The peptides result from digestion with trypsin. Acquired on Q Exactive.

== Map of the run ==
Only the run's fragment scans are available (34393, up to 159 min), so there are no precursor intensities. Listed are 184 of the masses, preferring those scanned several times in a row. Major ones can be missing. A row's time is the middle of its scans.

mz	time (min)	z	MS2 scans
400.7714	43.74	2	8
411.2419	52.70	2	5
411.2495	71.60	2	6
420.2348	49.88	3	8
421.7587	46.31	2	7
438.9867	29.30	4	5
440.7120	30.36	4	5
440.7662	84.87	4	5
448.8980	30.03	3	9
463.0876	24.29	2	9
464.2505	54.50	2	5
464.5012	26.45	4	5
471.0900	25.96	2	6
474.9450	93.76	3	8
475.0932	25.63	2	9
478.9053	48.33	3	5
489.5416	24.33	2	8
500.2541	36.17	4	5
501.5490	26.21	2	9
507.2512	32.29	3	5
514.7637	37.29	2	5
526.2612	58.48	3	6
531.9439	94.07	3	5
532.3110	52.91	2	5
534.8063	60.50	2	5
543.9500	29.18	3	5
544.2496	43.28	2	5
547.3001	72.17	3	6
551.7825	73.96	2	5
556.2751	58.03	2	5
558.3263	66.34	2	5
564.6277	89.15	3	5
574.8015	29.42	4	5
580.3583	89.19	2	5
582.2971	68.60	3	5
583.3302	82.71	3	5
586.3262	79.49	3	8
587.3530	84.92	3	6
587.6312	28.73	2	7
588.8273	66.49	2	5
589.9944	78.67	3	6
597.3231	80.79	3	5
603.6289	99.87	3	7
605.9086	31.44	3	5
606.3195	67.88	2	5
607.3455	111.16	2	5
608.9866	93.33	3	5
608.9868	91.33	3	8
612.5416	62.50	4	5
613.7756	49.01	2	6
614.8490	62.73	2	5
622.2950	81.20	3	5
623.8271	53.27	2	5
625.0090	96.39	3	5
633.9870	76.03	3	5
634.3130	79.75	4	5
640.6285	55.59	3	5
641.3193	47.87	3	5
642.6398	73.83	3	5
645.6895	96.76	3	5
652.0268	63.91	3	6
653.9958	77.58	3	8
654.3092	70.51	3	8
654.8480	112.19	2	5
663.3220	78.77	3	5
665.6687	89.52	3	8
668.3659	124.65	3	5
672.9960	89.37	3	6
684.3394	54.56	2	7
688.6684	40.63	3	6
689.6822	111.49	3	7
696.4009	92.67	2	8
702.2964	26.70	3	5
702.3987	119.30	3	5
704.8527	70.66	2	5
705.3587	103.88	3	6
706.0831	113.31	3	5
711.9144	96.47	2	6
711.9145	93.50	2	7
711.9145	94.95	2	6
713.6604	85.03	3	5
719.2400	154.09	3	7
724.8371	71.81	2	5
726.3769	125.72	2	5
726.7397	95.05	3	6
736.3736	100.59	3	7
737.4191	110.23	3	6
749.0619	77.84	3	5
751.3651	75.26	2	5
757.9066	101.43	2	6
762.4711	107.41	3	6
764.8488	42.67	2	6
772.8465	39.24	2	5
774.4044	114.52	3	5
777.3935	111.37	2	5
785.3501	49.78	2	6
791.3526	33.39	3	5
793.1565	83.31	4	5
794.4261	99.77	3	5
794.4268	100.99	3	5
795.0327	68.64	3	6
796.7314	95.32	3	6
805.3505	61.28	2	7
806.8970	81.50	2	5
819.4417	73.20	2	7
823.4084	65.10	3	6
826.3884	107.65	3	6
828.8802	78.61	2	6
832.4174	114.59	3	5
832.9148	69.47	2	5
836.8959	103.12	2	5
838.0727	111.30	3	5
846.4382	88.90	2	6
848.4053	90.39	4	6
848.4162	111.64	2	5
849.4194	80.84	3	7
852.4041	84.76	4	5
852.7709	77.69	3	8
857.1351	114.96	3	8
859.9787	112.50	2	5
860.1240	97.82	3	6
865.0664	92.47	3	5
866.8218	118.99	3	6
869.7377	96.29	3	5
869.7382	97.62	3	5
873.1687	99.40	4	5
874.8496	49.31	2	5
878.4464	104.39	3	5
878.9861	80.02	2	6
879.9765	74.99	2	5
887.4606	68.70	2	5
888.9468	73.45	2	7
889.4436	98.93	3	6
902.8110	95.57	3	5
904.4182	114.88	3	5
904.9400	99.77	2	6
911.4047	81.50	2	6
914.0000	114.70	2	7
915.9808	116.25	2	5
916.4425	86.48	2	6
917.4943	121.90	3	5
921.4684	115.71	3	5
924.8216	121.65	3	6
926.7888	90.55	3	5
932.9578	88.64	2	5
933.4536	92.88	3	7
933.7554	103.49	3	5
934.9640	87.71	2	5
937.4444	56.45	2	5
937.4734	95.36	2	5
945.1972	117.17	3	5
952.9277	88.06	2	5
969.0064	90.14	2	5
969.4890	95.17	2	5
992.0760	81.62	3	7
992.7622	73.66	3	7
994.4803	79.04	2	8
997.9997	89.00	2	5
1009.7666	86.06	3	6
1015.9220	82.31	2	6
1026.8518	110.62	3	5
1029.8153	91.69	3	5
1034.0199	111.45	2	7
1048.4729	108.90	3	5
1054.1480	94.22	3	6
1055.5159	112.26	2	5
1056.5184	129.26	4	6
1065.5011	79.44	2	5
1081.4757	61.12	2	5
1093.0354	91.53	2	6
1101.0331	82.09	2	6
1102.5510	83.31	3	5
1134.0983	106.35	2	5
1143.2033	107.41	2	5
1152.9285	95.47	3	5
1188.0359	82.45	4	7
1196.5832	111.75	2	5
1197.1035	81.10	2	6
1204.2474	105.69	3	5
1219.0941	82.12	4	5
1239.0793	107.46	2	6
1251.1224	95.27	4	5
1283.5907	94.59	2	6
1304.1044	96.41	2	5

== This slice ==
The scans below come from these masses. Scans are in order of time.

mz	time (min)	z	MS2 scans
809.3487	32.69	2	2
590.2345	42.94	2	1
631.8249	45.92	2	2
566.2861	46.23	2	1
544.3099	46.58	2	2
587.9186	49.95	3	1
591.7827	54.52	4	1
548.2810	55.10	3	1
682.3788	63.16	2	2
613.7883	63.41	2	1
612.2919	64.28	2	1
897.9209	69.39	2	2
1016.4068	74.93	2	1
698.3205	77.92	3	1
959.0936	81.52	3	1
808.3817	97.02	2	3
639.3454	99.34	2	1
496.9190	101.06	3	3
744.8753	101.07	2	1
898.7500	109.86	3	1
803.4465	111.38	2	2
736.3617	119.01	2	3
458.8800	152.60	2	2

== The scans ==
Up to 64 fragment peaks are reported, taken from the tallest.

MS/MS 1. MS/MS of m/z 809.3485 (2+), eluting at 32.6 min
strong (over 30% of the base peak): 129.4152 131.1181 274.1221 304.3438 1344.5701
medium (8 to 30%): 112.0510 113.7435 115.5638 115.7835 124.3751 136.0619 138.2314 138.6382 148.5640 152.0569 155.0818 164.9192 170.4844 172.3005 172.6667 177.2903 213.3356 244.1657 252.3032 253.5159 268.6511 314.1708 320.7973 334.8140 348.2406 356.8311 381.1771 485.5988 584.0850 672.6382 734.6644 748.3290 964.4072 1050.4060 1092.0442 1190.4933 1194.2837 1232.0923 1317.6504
Sequence: IC(+57.02)PGPESESQEC(+57.02)PK
Chance of being right: 90%
Marked peaks:
- y2, 244.1657
- b2, 274.1221
- internal-PGPE, 381.1771
- y6, 748.3290
- y8, 964.4072
- y10, 1190.4933
- y12, 1344.5701

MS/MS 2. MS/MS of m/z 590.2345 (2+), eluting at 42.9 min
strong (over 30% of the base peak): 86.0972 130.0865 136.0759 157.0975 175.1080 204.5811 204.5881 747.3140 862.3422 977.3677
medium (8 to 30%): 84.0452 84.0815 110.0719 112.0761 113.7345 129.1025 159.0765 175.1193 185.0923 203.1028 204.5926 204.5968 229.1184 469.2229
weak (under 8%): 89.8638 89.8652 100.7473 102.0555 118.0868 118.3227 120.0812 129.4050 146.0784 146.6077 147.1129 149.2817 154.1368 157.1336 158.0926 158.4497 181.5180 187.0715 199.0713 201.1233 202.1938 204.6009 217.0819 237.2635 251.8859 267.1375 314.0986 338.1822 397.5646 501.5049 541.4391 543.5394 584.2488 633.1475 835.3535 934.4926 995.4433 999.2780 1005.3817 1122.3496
Sequence: TTDDYDMYR
Chance of being right: 99%
Marked peaks:
- immonium Y, 136.0759
- y1-NH3, 158.0926
- a2, 175.1080
- y1, 175.1193
- b2-H2O, 185.0923
- b2, 203.1028
- y2, 338.1822
- y3, 469.2229
- y4, 584.2488
- y5, 747.3140
- y6, 862.3422
- y7, 977.3677

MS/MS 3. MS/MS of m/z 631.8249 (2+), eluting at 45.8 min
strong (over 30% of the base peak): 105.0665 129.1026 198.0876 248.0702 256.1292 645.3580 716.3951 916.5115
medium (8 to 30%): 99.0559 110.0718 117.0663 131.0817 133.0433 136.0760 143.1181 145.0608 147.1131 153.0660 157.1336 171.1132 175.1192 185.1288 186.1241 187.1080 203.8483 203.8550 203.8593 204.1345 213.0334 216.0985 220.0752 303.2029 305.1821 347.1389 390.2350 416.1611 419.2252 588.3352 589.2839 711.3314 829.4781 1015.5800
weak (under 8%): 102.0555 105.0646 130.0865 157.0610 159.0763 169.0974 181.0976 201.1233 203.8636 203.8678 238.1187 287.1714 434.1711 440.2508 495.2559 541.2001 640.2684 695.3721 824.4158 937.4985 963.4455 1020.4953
Sequence: SC(+57.02)VSLAGPTSVGK
Chance of being right: 99%
Marked peaks:
- y1-H2O, 129.1026
- y1-NH3, 130.0865
- immonium C(cam), 133.0433
- y1, 147.1131
- internal-LA-CO, 157.1336
- internal-LA, 185.1288
- y2-H2O, 186.1241
- y2-NH3, 187.1080
- internal-SL, 201.1233
- y2, 204.1345
- a2, 220.0752
- internal-GPT-H2O, 238.1187
- b2, 248.0702
- internal-GPT, 256.1292
- y3, 303.2029
- b3, 347.1389
- y4, 390.2350
- b4-H2O, 416.1611
- b4, 434.1711
- y6, 588.3352
- y7, 645.3580
- y8, 716.3951
- y9, 829.4781
- y10, 916.5115
- y11, 1015.5800

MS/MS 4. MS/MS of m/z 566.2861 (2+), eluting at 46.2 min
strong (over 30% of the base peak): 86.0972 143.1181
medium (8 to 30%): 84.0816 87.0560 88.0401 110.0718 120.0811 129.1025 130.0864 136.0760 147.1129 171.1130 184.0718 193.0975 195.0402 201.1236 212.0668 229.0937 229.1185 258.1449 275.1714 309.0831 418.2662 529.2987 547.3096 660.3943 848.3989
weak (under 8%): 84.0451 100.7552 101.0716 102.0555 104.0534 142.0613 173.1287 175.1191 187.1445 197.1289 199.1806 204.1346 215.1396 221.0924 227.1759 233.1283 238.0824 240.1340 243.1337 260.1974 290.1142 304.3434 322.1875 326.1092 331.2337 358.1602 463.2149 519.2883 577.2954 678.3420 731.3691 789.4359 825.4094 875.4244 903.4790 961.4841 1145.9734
Sequence: NNNEIESALK
Chance of being right: 99%
Marked peaks:
- immonium E-H2O, 84.0451
- immonium K-NH3, 84.0816
- immonium L/I, 86.0972
- a1, 87.0560
- immonium E, 102.0555
- y1-H2O, 129.1025
- y1-NH3, 130.0864
- y1, 147.1129
- b2-NH3, 212.0668
- internal-EI-CO, 215.1396
- b2, 229.0937
- internal-EI, 243.1337
- y2, 260.1974
- y6-NH3++, 322.1875
- b3-NH3, 326.1092
- y3, 331.2337
- y4, 418.2662
- y5-H2O, 529.2987
- y5, 547.3096
- y6, 660.3943
- y7, 789.4359
- y8, 903.4790

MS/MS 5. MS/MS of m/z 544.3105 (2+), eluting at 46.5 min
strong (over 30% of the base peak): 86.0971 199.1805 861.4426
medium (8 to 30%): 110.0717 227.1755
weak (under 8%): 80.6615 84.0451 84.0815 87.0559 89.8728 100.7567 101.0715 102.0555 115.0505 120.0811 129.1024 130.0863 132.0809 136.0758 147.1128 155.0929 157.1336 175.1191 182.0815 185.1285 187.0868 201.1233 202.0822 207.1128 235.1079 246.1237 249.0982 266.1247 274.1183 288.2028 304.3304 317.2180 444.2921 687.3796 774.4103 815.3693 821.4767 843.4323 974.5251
Sequence: ILSSNEGVLR
Chance of being right: 99%
Marked peaks:
- immonium E-H2O, 84.0451
- immonium L/I, 86.0971
- immonium N, 87.0559
- immonium E, 102.0555
- y1, 175.1191
- a2, 199.1805
- internal-LS, 201.1233
- internal-SN, 202.0822
- b2, 227.1755
- y2, 288.2028
- y4, 444.2921
- y6, 687.3796
- y7, 774.4103
- y8-H2O, 843.4323
- y8, 861.4426
- y9, 974.5251

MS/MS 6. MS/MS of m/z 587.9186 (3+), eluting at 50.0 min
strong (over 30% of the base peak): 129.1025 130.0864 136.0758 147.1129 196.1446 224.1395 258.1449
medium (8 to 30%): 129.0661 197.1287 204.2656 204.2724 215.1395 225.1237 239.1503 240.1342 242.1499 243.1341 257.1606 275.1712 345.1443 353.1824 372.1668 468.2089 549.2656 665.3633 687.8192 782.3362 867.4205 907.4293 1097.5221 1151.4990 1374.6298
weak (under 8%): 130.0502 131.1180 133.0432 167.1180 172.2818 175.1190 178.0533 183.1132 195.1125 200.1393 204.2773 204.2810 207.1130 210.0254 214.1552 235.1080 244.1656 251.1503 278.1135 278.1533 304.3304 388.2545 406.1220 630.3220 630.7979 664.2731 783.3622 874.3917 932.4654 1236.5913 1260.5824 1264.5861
Sequence: SFHYETSQNC(+57.02)MVMK
Chance of being right: 90%
Marked peaks:
- y1-H2O, 129.1025
- y1-NH3, 130.0864
- immonium C(cam), 133.0432
- immonium Y, 136.0758
- y1, 147.1129
- a2, 207.1130
- b2, 235.1080
- y2, 278.1533
- b3, 372.1668
- internal-NC(+57.02)M, 406.1220
- b5, 664.2731
- y6, 782.3362

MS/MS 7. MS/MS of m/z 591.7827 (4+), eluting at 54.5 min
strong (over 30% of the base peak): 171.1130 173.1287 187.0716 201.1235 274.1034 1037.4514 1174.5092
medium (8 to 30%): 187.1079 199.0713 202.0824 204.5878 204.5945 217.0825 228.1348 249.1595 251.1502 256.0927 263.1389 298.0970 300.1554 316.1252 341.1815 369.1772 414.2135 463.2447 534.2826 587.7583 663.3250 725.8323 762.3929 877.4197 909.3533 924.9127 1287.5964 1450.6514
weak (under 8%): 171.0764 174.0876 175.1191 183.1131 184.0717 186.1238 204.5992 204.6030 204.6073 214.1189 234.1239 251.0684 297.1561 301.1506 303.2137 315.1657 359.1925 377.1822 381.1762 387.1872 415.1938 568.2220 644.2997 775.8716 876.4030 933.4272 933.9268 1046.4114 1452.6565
Sequence: IGESLNSNVYLHC(+57.02)DVEAC(+57.02)RK
Chance of being right: 99%
Marked peaks:
- b2, 171.1130
- internal-GES-H2O, 256.0927
- internal-GES, 274.1034
- internal-SLN-H2O, 297.1561
- b3, 300.1554
- internal-SNV, 301.1506
- y2, 303.2137
- internal-SLN, 315.1657
- internal-NSN, 316.1252
- a4, 359.1925
- b4-H2O, 369.1772
- internal-NVY, 377.1822
- b4, 387.1872
- internal-YLH, 414.2135
- internal-NSNV, 415.1938
- y3, 463.2447
- y4, 534.2826
- y9++, 587.7583
- y10++, 644.2997
- y5, 663.3250
- y11++, 725.8323
- y6, 762.3929
- y7, 877.4197
- y8, 1037.4514
- y9, 1174.5092
- y10, 1287.5964
- y11, 1450.6514

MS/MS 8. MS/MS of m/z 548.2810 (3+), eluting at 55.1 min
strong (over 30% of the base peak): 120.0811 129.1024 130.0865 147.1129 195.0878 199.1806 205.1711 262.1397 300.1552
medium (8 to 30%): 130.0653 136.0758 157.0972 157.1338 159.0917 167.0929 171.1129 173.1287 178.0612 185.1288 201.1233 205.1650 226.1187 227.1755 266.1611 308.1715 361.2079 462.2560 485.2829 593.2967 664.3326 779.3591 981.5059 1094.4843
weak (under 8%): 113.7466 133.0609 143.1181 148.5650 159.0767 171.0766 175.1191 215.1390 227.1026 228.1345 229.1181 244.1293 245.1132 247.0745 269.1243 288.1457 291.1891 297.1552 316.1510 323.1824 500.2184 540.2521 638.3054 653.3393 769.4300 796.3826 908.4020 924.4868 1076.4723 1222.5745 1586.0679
Sequence: LLGHKWEDAMTVDK
Chance of being right: 99%
Marked peaks:
- y1-H2O, 129.1024
- y1-NH3, 130.0865
- y1, 147.1129
- immonium W, 159.0917
- a2, 199.1806
- b2, 227.1755
- y2-H2O, 244.1293
- y2-NH3, 245.1132
- y2, 262.1397
- y5-H2O++, 288.1457
- y5++, 297.1552
- internal-LGH, 308.1715
- internal-TVD, 316.1510
- internal-GHK, 323.1824
- y3, 361.2079
- y4, 462.2560
- y5, 593.2967
- y6, 664.3326
- y7, 779.3591
- y8, 908.4020
- y9-H2O, 1076.4723
- y9, 1094.4843
- y10, 1222.5745

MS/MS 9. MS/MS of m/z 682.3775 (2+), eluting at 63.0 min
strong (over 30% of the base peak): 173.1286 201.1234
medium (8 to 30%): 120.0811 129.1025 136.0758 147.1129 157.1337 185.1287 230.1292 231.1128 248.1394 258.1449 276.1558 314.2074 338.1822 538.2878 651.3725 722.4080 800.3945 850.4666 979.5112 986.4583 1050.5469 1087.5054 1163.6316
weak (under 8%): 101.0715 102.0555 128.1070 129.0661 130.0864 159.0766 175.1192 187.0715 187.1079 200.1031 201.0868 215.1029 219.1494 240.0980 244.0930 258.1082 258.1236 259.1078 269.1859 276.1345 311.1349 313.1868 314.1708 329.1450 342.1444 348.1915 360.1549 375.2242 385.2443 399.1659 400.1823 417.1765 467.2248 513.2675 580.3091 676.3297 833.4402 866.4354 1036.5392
Sequence: SIIAEQAIYVEK
Chance of being right: 99%
Marked peaks:
- immonium Q, 101.0715
- immonium E, 102.0555
- y1-H2O, 129.1025
- y1-NH3, 130.0864
- immonium Y, 136.0758
- y1, 147.1129
- internal-IA-CO, 157.1337
- a2, 173.1286
- internal-IA, 185.1287
- internal-QA, 200.1031
- internal-AE, 201.0868
- b2, 201.1234
- internal-EQ-H2O, 240.0980
- internal-EQ, 258.1082
- y2-H2O, 258.1449
- y2, 276.1558
- internal-AEQ-H2O, 311.1349
- internal-QAI, 313.1868
- internal-IAE, 314.1708
- b3, 314.2074
- internal-AEQ, 329.1450
- internal-AIY, 348.1915
- y3, 375.2242
- b4, 385.2443
- internal-AEQA, 400.1823
- y4, 538.2878
- y5, 651.3725
- y6, 722.4080
- y7-NH3, 833.4402
- y7, 850.4666
- y8, 979.5112
- y9, 1050.5469
- y10, 1163.6316
Apparently also in the isolation window: QFTGEGYLEYR, 2+, precursor 681.82. Ions: y1 175.1192, b2 276.1345, y2 338.1822, y3 467.2248, y4 580.3091, y6 800.3945, y8 986.4583, y9 1087.5054

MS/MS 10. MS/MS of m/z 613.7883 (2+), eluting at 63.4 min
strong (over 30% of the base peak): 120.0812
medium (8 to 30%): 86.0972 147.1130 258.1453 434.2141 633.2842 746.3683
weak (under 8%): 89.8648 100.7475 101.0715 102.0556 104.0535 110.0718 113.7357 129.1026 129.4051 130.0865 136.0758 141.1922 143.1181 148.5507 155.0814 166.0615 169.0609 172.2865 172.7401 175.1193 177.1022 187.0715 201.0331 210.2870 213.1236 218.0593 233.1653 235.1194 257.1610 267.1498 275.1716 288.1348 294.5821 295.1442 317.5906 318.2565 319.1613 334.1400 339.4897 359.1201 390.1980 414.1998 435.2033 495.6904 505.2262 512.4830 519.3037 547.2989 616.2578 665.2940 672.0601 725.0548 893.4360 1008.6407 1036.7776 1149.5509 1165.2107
Sequence: EGFFLQDDQK
Chance of being right: 99%
Marked peaks:
- immonium L/I, 86.0972
- immonium Q, 101.0715
- a1, 102.0556
- immonium F, 120.0812
- y1-H2O, 129.1026
- y1-NH3, 130.0865
- y1, 147.1130
- b2-H2O, 169.0609
- b2, 187.0715
- y2-H2O, 257.1610
- y2-NH3, 258.1453
- internal-FF-CO, 267.1498
- y2, 275.1716
- internal-FF, 295.1442
- b3, 334.1400
- internal-QDD, 359.1201
- y3, 390.1980
- y4, 505.2262
- y5-NH3, 616.2578
- y5, 633.2842
- y6, 746.3683
- y7, 893.4360

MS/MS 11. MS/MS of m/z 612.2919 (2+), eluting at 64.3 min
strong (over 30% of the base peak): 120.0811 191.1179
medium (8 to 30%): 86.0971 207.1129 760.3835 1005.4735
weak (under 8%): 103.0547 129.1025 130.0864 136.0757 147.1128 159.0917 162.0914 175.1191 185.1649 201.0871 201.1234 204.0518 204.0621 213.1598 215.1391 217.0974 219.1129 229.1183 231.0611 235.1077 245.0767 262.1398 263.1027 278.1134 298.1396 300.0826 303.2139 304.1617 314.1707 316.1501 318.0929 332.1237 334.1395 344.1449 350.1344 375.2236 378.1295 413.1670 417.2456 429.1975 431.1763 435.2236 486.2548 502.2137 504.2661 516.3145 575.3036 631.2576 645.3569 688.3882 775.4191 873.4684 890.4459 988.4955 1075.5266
Sequence: AFDDSIAELDK
Chance of being right: 99%
Marked peaks:
- immonium L/I, 86.0971
- immonium F, 120.0811
- y1-H2O, 129.1025
- y1-NH3, 130.0864
- y1, 147.1128
- a2, 191.1179
- internal-AE, 201.0871
- internal-SI, 201.1234
- b2, 219.1129
- internal-LD, 229.1183
- internal-DD, 231.0611
- y2, 262.1398
- internal-FD, 263.1027
- internal-DSI-H2O, 298.1396
- internal-DDS-H2O, 300.0826
- internal-IAE, 314.1707
- internal-DSI, 316.1501
- internal-DDS, 318.0929
- b3, 334.1395
- y3, 375.2236
- internal-FDD, 378.1295
- internal-AELD, 429.1975
- internal-DDSI, 431.1763
- y4-H2O, 486.2548
- y4, 504.2661
- y5, 575.3036
- y6, 688.3882
- y7, 775.4191
- y8, 890.4459
- y9, 1005.4735
Apparently also in the isolation window: FSDIDEVIER, 2+, precursor 611.80. Ions: y1 175.1191, b2 235.1077, y2 304.1617, b3 350.1344, y3 417.2456, y4 516.3145, y5 645.3569, y6 760.3835, y7 873.4684, y8 988.4955, y9 1075.5266

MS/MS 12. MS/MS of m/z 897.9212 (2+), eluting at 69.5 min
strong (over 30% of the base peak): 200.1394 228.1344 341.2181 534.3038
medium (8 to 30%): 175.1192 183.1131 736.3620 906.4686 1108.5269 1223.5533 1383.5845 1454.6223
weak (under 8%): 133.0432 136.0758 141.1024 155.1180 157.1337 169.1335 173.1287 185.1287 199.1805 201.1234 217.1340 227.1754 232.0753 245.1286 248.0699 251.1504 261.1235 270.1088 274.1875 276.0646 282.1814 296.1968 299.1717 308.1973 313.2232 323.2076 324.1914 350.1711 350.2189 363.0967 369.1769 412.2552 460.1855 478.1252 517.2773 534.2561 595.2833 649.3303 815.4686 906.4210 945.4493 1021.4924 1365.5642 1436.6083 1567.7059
Sequence: NLLAC(+57.02)DSDGLSDPYVR
Chance of being right: 99%
Marked peaks:
- immonium C(cam), 133.0432
- immonium Y, 136.0758
- internal-LA-CO, 157.1337
- internal-LS-CO, 173.1287
- y1, 175.1192
- internal-LS-H2O, 183.1131
- internal-LA, 185.1287
- internal-LL-CO, 199.1805
- a2, 200.1394
- internal-LS, 201.1234
- internal-LL, 227.1754
- b2, 228.1344
- internal-AC(+57.02), 232.0753
- internal-C(+57.02)D-CO, 248.0699
- internal-PY, 261.1235
- y2, 274.1875
- internal-C(+57.02)D, 276.0646
- a3, 313.2232
- b3-H2O, 323.2076
- b3-NH3, 324.1914
- b3, 341.2181
- internal-C(+57.02)DS, 363.0967
- b4, 412.2552
- internal-LAC(+57.02)D, 460.1855
- internal-C(+57.02)DSD, 478.1252
- y4-NH3, 517.2773
- y4, 534.3038
- y5, 649.3303
- y6, 736.3620
- y8, 906.4686
- y9, 1021.4924
- y10, 1108.5269
- y11, 1223.5533
- y12-H2O, 1365.5642
- y12, 1383.5845
- y13-H2O, 1436.6083
- y13, 1454.6223
- y14, 1567.7059

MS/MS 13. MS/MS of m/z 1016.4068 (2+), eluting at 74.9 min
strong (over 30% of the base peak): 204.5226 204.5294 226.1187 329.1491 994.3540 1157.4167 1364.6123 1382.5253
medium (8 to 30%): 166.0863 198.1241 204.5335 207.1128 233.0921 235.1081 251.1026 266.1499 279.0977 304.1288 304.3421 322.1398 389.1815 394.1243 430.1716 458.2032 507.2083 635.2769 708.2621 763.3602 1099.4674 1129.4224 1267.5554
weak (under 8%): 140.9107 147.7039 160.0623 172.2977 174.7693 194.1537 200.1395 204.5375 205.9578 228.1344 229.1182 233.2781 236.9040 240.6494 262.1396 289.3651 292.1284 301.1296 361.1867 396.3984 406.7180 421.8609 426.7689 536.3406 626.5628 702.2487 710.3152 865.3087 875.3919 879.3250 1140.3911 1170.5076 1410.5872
Sequence: YEHYDNGDYPQYSAYF
Chance of being right: 99%
Marked peaks:
- y1, 166.0863
- internal-YSA-H2O, 304.1288
- internal-YSA, 322.1398
- y2, 329.1491
- internal-YPQ, 389.1815
- b3, 430.1716
- b5, 708.2621
- internal-PQYSAY, 710.3152
- y7, 875.3919
- b7, 879.3250
- b8, 994.3540
- a9, 1129.4224
- b9-NH3, 1140.3911
- b9, 1157.4167
- b11, 1382.5253

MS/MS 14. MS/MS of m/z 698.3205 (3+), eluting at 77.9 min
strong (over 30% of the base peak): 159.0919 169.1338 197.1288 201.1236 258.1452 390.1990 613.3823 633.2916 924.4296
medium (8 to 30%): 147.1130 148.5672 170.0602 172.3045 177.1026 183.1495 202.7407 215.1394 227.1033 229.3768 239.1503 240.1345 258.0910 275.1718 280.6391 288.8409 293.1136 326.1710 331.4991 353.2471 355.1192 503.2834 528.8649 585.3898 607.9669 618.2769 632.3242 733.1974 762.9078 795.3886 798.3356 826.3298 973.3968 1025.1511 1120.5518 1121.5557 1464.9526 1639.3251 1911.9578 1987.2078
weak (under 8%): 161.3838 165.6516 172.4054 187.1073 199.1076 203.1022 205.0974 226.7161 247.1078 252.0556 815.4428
Sequence: no confident match

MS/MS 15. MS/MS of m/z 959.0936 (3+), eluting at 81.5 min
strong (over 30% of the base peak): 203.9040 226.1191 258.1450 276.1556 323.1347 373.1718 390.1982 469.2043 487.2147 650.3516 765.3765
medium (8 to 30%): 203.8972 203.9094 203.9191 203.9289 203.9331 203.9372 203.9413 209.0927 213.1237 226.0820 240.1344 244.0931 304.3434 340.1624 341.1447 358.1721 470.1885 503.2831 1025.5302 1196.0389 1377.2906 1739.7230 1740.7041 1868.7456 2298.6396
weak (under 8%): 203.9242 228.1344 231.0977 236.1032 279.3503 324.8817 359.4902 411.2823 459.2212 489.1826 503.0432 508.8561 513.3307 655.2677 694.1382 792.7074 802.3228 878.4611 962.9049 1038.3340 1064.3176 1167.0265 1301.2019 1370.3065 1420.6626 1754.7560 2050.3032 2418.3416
Sequence: DNKEGEEYNGGREEQDFIDFLNEK
Chance of being right: 90%
Marked peaks:
- internal-LN, 228.1344
- internal-QD, 244.0931
- y2-H2O, 258.1450
- y2, 276.1556
- b3-H2O, 340.1624
- b3-NH3, 341.1447
- b3, 358.1721
- y3-NH3, 373.1718
- y3, 390.1982
- a4, 459.2212
- b4-H2O, 469.2043
- b4-NH3, 470.1885
- b4, 487.2147
- y4, 503.2831
- y5, 650.3516
- b6-H2O, 655.2677
- y6, 765.3765
- b7, 802.3228
- y7, 878.4611
- y8, 1025.5302

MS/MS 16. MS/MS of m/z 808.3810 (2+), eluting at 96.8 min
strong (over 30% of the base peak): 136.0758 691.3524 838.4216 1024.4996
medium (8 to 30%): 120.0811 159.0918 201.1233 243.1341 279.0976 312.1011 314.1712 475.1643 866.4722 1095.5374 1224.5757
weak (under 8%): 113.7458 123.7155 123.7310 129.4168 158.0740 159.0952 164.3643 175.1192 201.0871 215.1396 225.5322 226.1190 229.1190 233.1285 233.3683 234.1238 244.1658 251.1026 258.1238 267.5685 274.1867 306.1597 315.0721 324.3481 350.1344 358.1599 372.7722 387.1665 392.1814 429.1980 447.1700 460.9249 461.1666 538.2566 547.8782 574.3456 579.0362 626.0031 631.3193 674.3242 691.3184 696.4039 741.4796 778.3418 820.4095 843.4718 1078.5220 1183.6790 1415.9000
Sequence: YDLEAWFPGSGAFR
Chance of being right: 99%
Marked peaks:
- immonium F, 120.0811
- immonium Y, 136.0758
- immonium W, 159.0918
- y1, 175.1192
- internal-EA, 201.0871
- internal-DL-CO, 201.1233
- internal-LE-CO, 215.1396
- internal-DL, 229.1190
- internal-LE, 243.1341
- a2, 251.1026
- internal-AW, 258.1238
- b2, 279.0976
- internal-LEA, 314.1712
- internal-DLE, 358.1599
- internal-EAW, 387.1665
- b3, 392.1814
- internal-DLEA, 429.1980
- y7-NH3, 674.3242
- y7, 691.3524
- b6, 778.3418
- y8-H2O, 820.4095
- y8, 838.4216
- y9, 1024.4996
- y10, 1095.5374
- y11, 1224.5757

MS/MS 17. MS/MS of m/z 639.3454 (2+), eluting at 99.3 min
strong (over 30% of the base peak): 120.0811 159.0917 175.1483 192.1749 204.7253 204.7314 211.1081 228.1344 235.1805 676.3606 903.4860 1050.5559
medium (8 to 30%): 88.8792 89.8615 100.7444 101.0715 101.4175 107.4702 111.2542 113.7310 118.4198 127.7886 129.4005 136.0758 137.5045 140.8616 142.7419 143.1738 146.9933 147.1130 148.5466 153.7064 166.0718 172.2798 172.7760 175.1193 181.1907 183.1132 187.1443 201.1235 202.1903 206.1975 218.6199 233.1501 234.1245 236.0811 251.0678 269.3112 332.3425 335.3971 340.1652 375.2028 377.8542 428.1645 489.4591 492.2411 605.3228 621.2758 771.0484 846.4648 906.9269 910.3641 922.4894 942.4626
Sequence: LNFGGIALMWR
Chance of being right: 99%
Marked peaks:
- immonium F, 120.0811
- immonium W, 159.0917
- y1, 175.1193
- b2-NH3, 211.1081
- b2, 228.1344
- b3, 375.2028
- y3, 492.2411
- y4, 605.3228
- y5, 676.3606
- y7, 846.4648
- y8, 903.4860
- y9, 1050.5559

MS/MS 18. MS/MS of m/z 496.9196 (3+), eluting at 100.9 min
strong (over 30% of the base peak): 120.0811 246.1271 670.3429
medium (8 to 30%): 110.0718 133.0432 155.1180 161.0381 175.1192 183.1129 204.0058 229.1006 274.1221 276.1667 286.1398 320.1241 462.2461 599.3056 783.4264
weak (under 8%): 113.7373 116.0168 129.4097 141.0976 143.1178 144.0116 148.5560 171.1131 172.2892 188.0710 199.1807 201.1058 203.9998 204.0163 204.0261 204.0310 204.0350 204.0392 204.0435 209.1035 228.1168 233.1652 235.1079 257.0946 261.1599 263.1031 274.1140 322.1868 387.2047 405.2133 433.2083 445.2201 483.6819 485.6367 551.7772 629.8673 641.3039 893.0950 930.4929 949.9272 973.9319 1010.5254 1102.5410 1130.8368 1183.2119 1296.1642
Sequence: C(+57.02)LLGDFLAHWTR
Chance of being right: 99%
Marked peaks:
- immonium H, 110.0718
- immonium F, 120.0811
- a1, 133.0432
- internal-LG-CO, 143.1178
- internal-LG, 171.1131
- y1, 175.1192
- internal-AH, 209.1035
- internal-FL-CO, 233.1652
- internal-DF-CO, 235.1079
- a2, 246.1271
- internal-FL, 261.1599
- internal-DF, 263.1031
- b2, 274.1221
- y2, 276.1667
- internal-LGD, 286.1398
- internal-GDF, 320.1241
- internal-LAH, 322.1868
- b3, 387.2047
- internal-LGDF, 433.2083
- y3-NH3, 445.2201
- y3, 462.2461
- y9++, 551.7772
- y4, 599.3056
- y5, 670.3429
- y6, 783.4264
- y7, 930.4929
- y9, 1102.5410

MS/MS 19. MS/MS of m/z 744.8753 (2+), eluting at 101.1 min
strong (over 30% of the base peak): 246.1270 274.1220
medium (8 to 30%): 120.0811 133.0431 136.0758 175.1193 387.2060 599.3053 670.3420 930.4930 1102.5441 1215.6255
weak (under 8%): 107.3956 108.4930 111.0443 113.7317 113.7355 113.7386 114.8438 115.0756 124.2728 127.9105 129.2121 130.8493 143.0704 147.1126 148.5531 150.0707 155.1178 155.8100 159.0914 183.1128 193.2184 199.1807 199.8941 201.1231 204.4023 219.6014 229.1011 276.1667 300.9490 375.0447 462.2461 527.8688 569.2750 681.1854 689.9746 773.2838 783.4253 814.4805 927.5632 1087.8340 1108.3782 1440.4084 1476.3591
Same neutral mass as scan 18, at another charge and at about the same time. Shared peaks include scan 18's y1, y2, y3, y4, y5, y6, y7 and y9.
Sequence: C(+57.02)LLGDFLAHWTR
Chance of being right: 99%
Marked peaks:
- immonium F, 120.0811
- a1, 133.0431
- immonium W, 159.0914
- y1, 175.1193
- a2, 246.1270
- b2, 274.1220
- y2, 276.1667
- b3, 387.2060
- y3, 462.2461
- y4, 599.3053
- y5, 670.3420
- y6, 783.4253
- y7, 930.4930
- y9, 1102.5441
- y10, 1215.6255

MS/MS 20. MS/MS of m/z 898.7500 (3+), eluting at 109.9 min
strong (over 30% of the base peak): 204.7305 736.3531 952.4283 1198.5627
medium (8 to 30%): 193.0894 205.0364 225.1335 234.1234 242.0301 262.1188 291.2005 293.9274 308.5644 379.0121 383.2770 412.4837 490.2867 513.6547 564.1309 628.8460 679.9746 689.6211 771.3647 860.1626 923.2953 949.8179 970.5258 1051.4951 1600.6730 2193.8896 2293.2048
Sequence: NFSMMGLASGEAGQLFVTDMDTIEK picked at isotope +2
Chance of being right: 90%
Marked peaks:
- a2, 234.1234
- b2, 262.1188
- y4, 490.2867
- y6, 736.3531
- y8, 952.4283
- y9, 1051.4951
- y10, 1198.5627

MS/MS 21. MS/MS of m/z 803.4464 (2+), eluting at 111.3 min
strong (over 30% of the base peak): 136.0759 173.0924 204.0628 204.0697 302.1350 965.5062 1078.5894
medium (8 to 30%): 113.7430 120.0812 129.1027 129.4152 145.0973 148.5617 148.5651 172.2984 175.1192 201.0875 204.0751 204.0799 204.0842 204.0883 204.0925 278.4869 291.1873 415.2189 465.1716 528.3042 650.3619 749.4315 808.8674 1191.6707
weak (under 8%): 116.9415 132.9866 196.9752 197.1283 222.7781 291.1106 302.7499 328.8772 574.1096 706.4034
Sequence: TAELLLSEVQSFLR
Chance of being right: 99%
Marked peaks:
- immonium F, 120.0812
- a2, 145.0973
- b2, 173.0924
- y1, 175.1192
- b3, 302.1350
- b4, 415.2189
- b5, 528.3042
- y5, 650.3619
- y6, 749.4315
- y8, 965.5062
- y9, 1078.5894
- y10, 1191.6707

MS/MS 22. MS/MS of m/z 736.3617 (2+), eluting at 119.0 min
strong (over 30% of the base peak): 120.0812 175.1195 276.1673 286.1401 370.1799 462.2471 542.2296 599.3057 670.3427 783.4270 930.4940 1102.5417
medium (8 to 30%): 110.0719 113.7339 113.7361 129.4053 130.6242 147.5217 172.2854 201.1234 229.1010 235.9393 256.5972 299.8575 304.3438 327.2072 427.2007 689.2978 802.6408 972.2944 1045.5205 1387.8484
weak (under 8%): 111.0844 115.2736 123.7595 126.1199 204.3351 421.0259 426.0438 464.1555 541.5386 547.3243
Against scan 19, the neutral mass is about 17.03 Da lighter. Shared peaks include scan 19's y1, y2, y3, y4, y5, y6, y7 and y9. Shifted by that mass: that scan's b3 to 370.1799.
Sequence: C(+39.99)LLGDFLAHWTR
Chance of being right: 70%
Marked peaks:
- immonium H, 110.0719
- immonium F, 120.0812
- y1, 175.1195
- a2, 229.1010
- y2, 276.1673
- internal-LGD, 286.1401
- b3, 370.1799
- b4, 427.2007
- y3, 462.2471
- b5, 542.2296
- y4, 599.3057
- y5, 670.3427
- b6, 689.2978
- y6, 783.4270
- y7, 930.4940
- y8, 1045.5205
- y9, 1102.5417

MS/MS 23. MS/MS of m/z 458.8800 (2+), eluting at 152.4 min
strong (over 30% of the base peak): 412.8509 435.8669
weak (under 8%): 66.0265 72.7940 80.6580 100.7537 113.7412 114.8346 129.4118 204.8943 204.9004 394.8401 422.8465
Sequence: unidentified

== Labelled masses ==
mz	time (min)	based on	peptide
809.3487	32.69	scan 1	IC(+57.02)PGPESESQEC(+57.02)PK
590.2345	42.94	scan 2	TTDDYDMYR
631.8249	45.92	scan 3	SC(+57.02)VSLAGPTSVGK
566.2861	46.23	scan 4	NNNEIESALK
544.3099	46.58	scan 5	ILSSNEGVLR
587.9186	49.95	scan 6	SFHYETSQNC(+57.02)MVMK
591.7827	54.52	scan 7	IGESLNSNVYLHC(+57.02)DVEAC(+57.02)RK
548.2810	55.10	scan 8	LLGHKWEDAMTVDK
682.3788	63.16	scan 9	SIIAEQAIYVEK
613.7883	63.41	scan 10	EGFFLQDDQK
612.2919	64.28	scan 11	AFDDSIAELDK
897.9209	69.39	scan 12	NLLAC(+57.02)DSDGLSDPYVR
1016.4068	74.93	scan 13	YEHYDNGDYPQYSAYF
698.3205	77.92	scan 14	unlabelled
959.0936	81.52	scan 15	DNKEGEEYNGGREEQDFIDFLNEK
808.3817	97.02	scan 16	YDLEAWFPGSGAFR
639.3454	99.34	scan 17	LNFGGIALMWR
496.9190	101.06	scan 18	C(+57.02)LLGDFLAHWTR
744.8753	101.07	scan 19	C(+57.02)LLGDFLAHWTR
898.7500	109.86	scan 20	NFSMMGLASGEAGQLFVTDMDTIEK picked at isotope +2
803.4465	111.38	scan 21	TAELLLSEVQSFLR
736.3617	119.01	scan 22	C(+39.99)LLGDFLAHWTR (uncertain)
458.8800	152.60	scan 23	unlabelled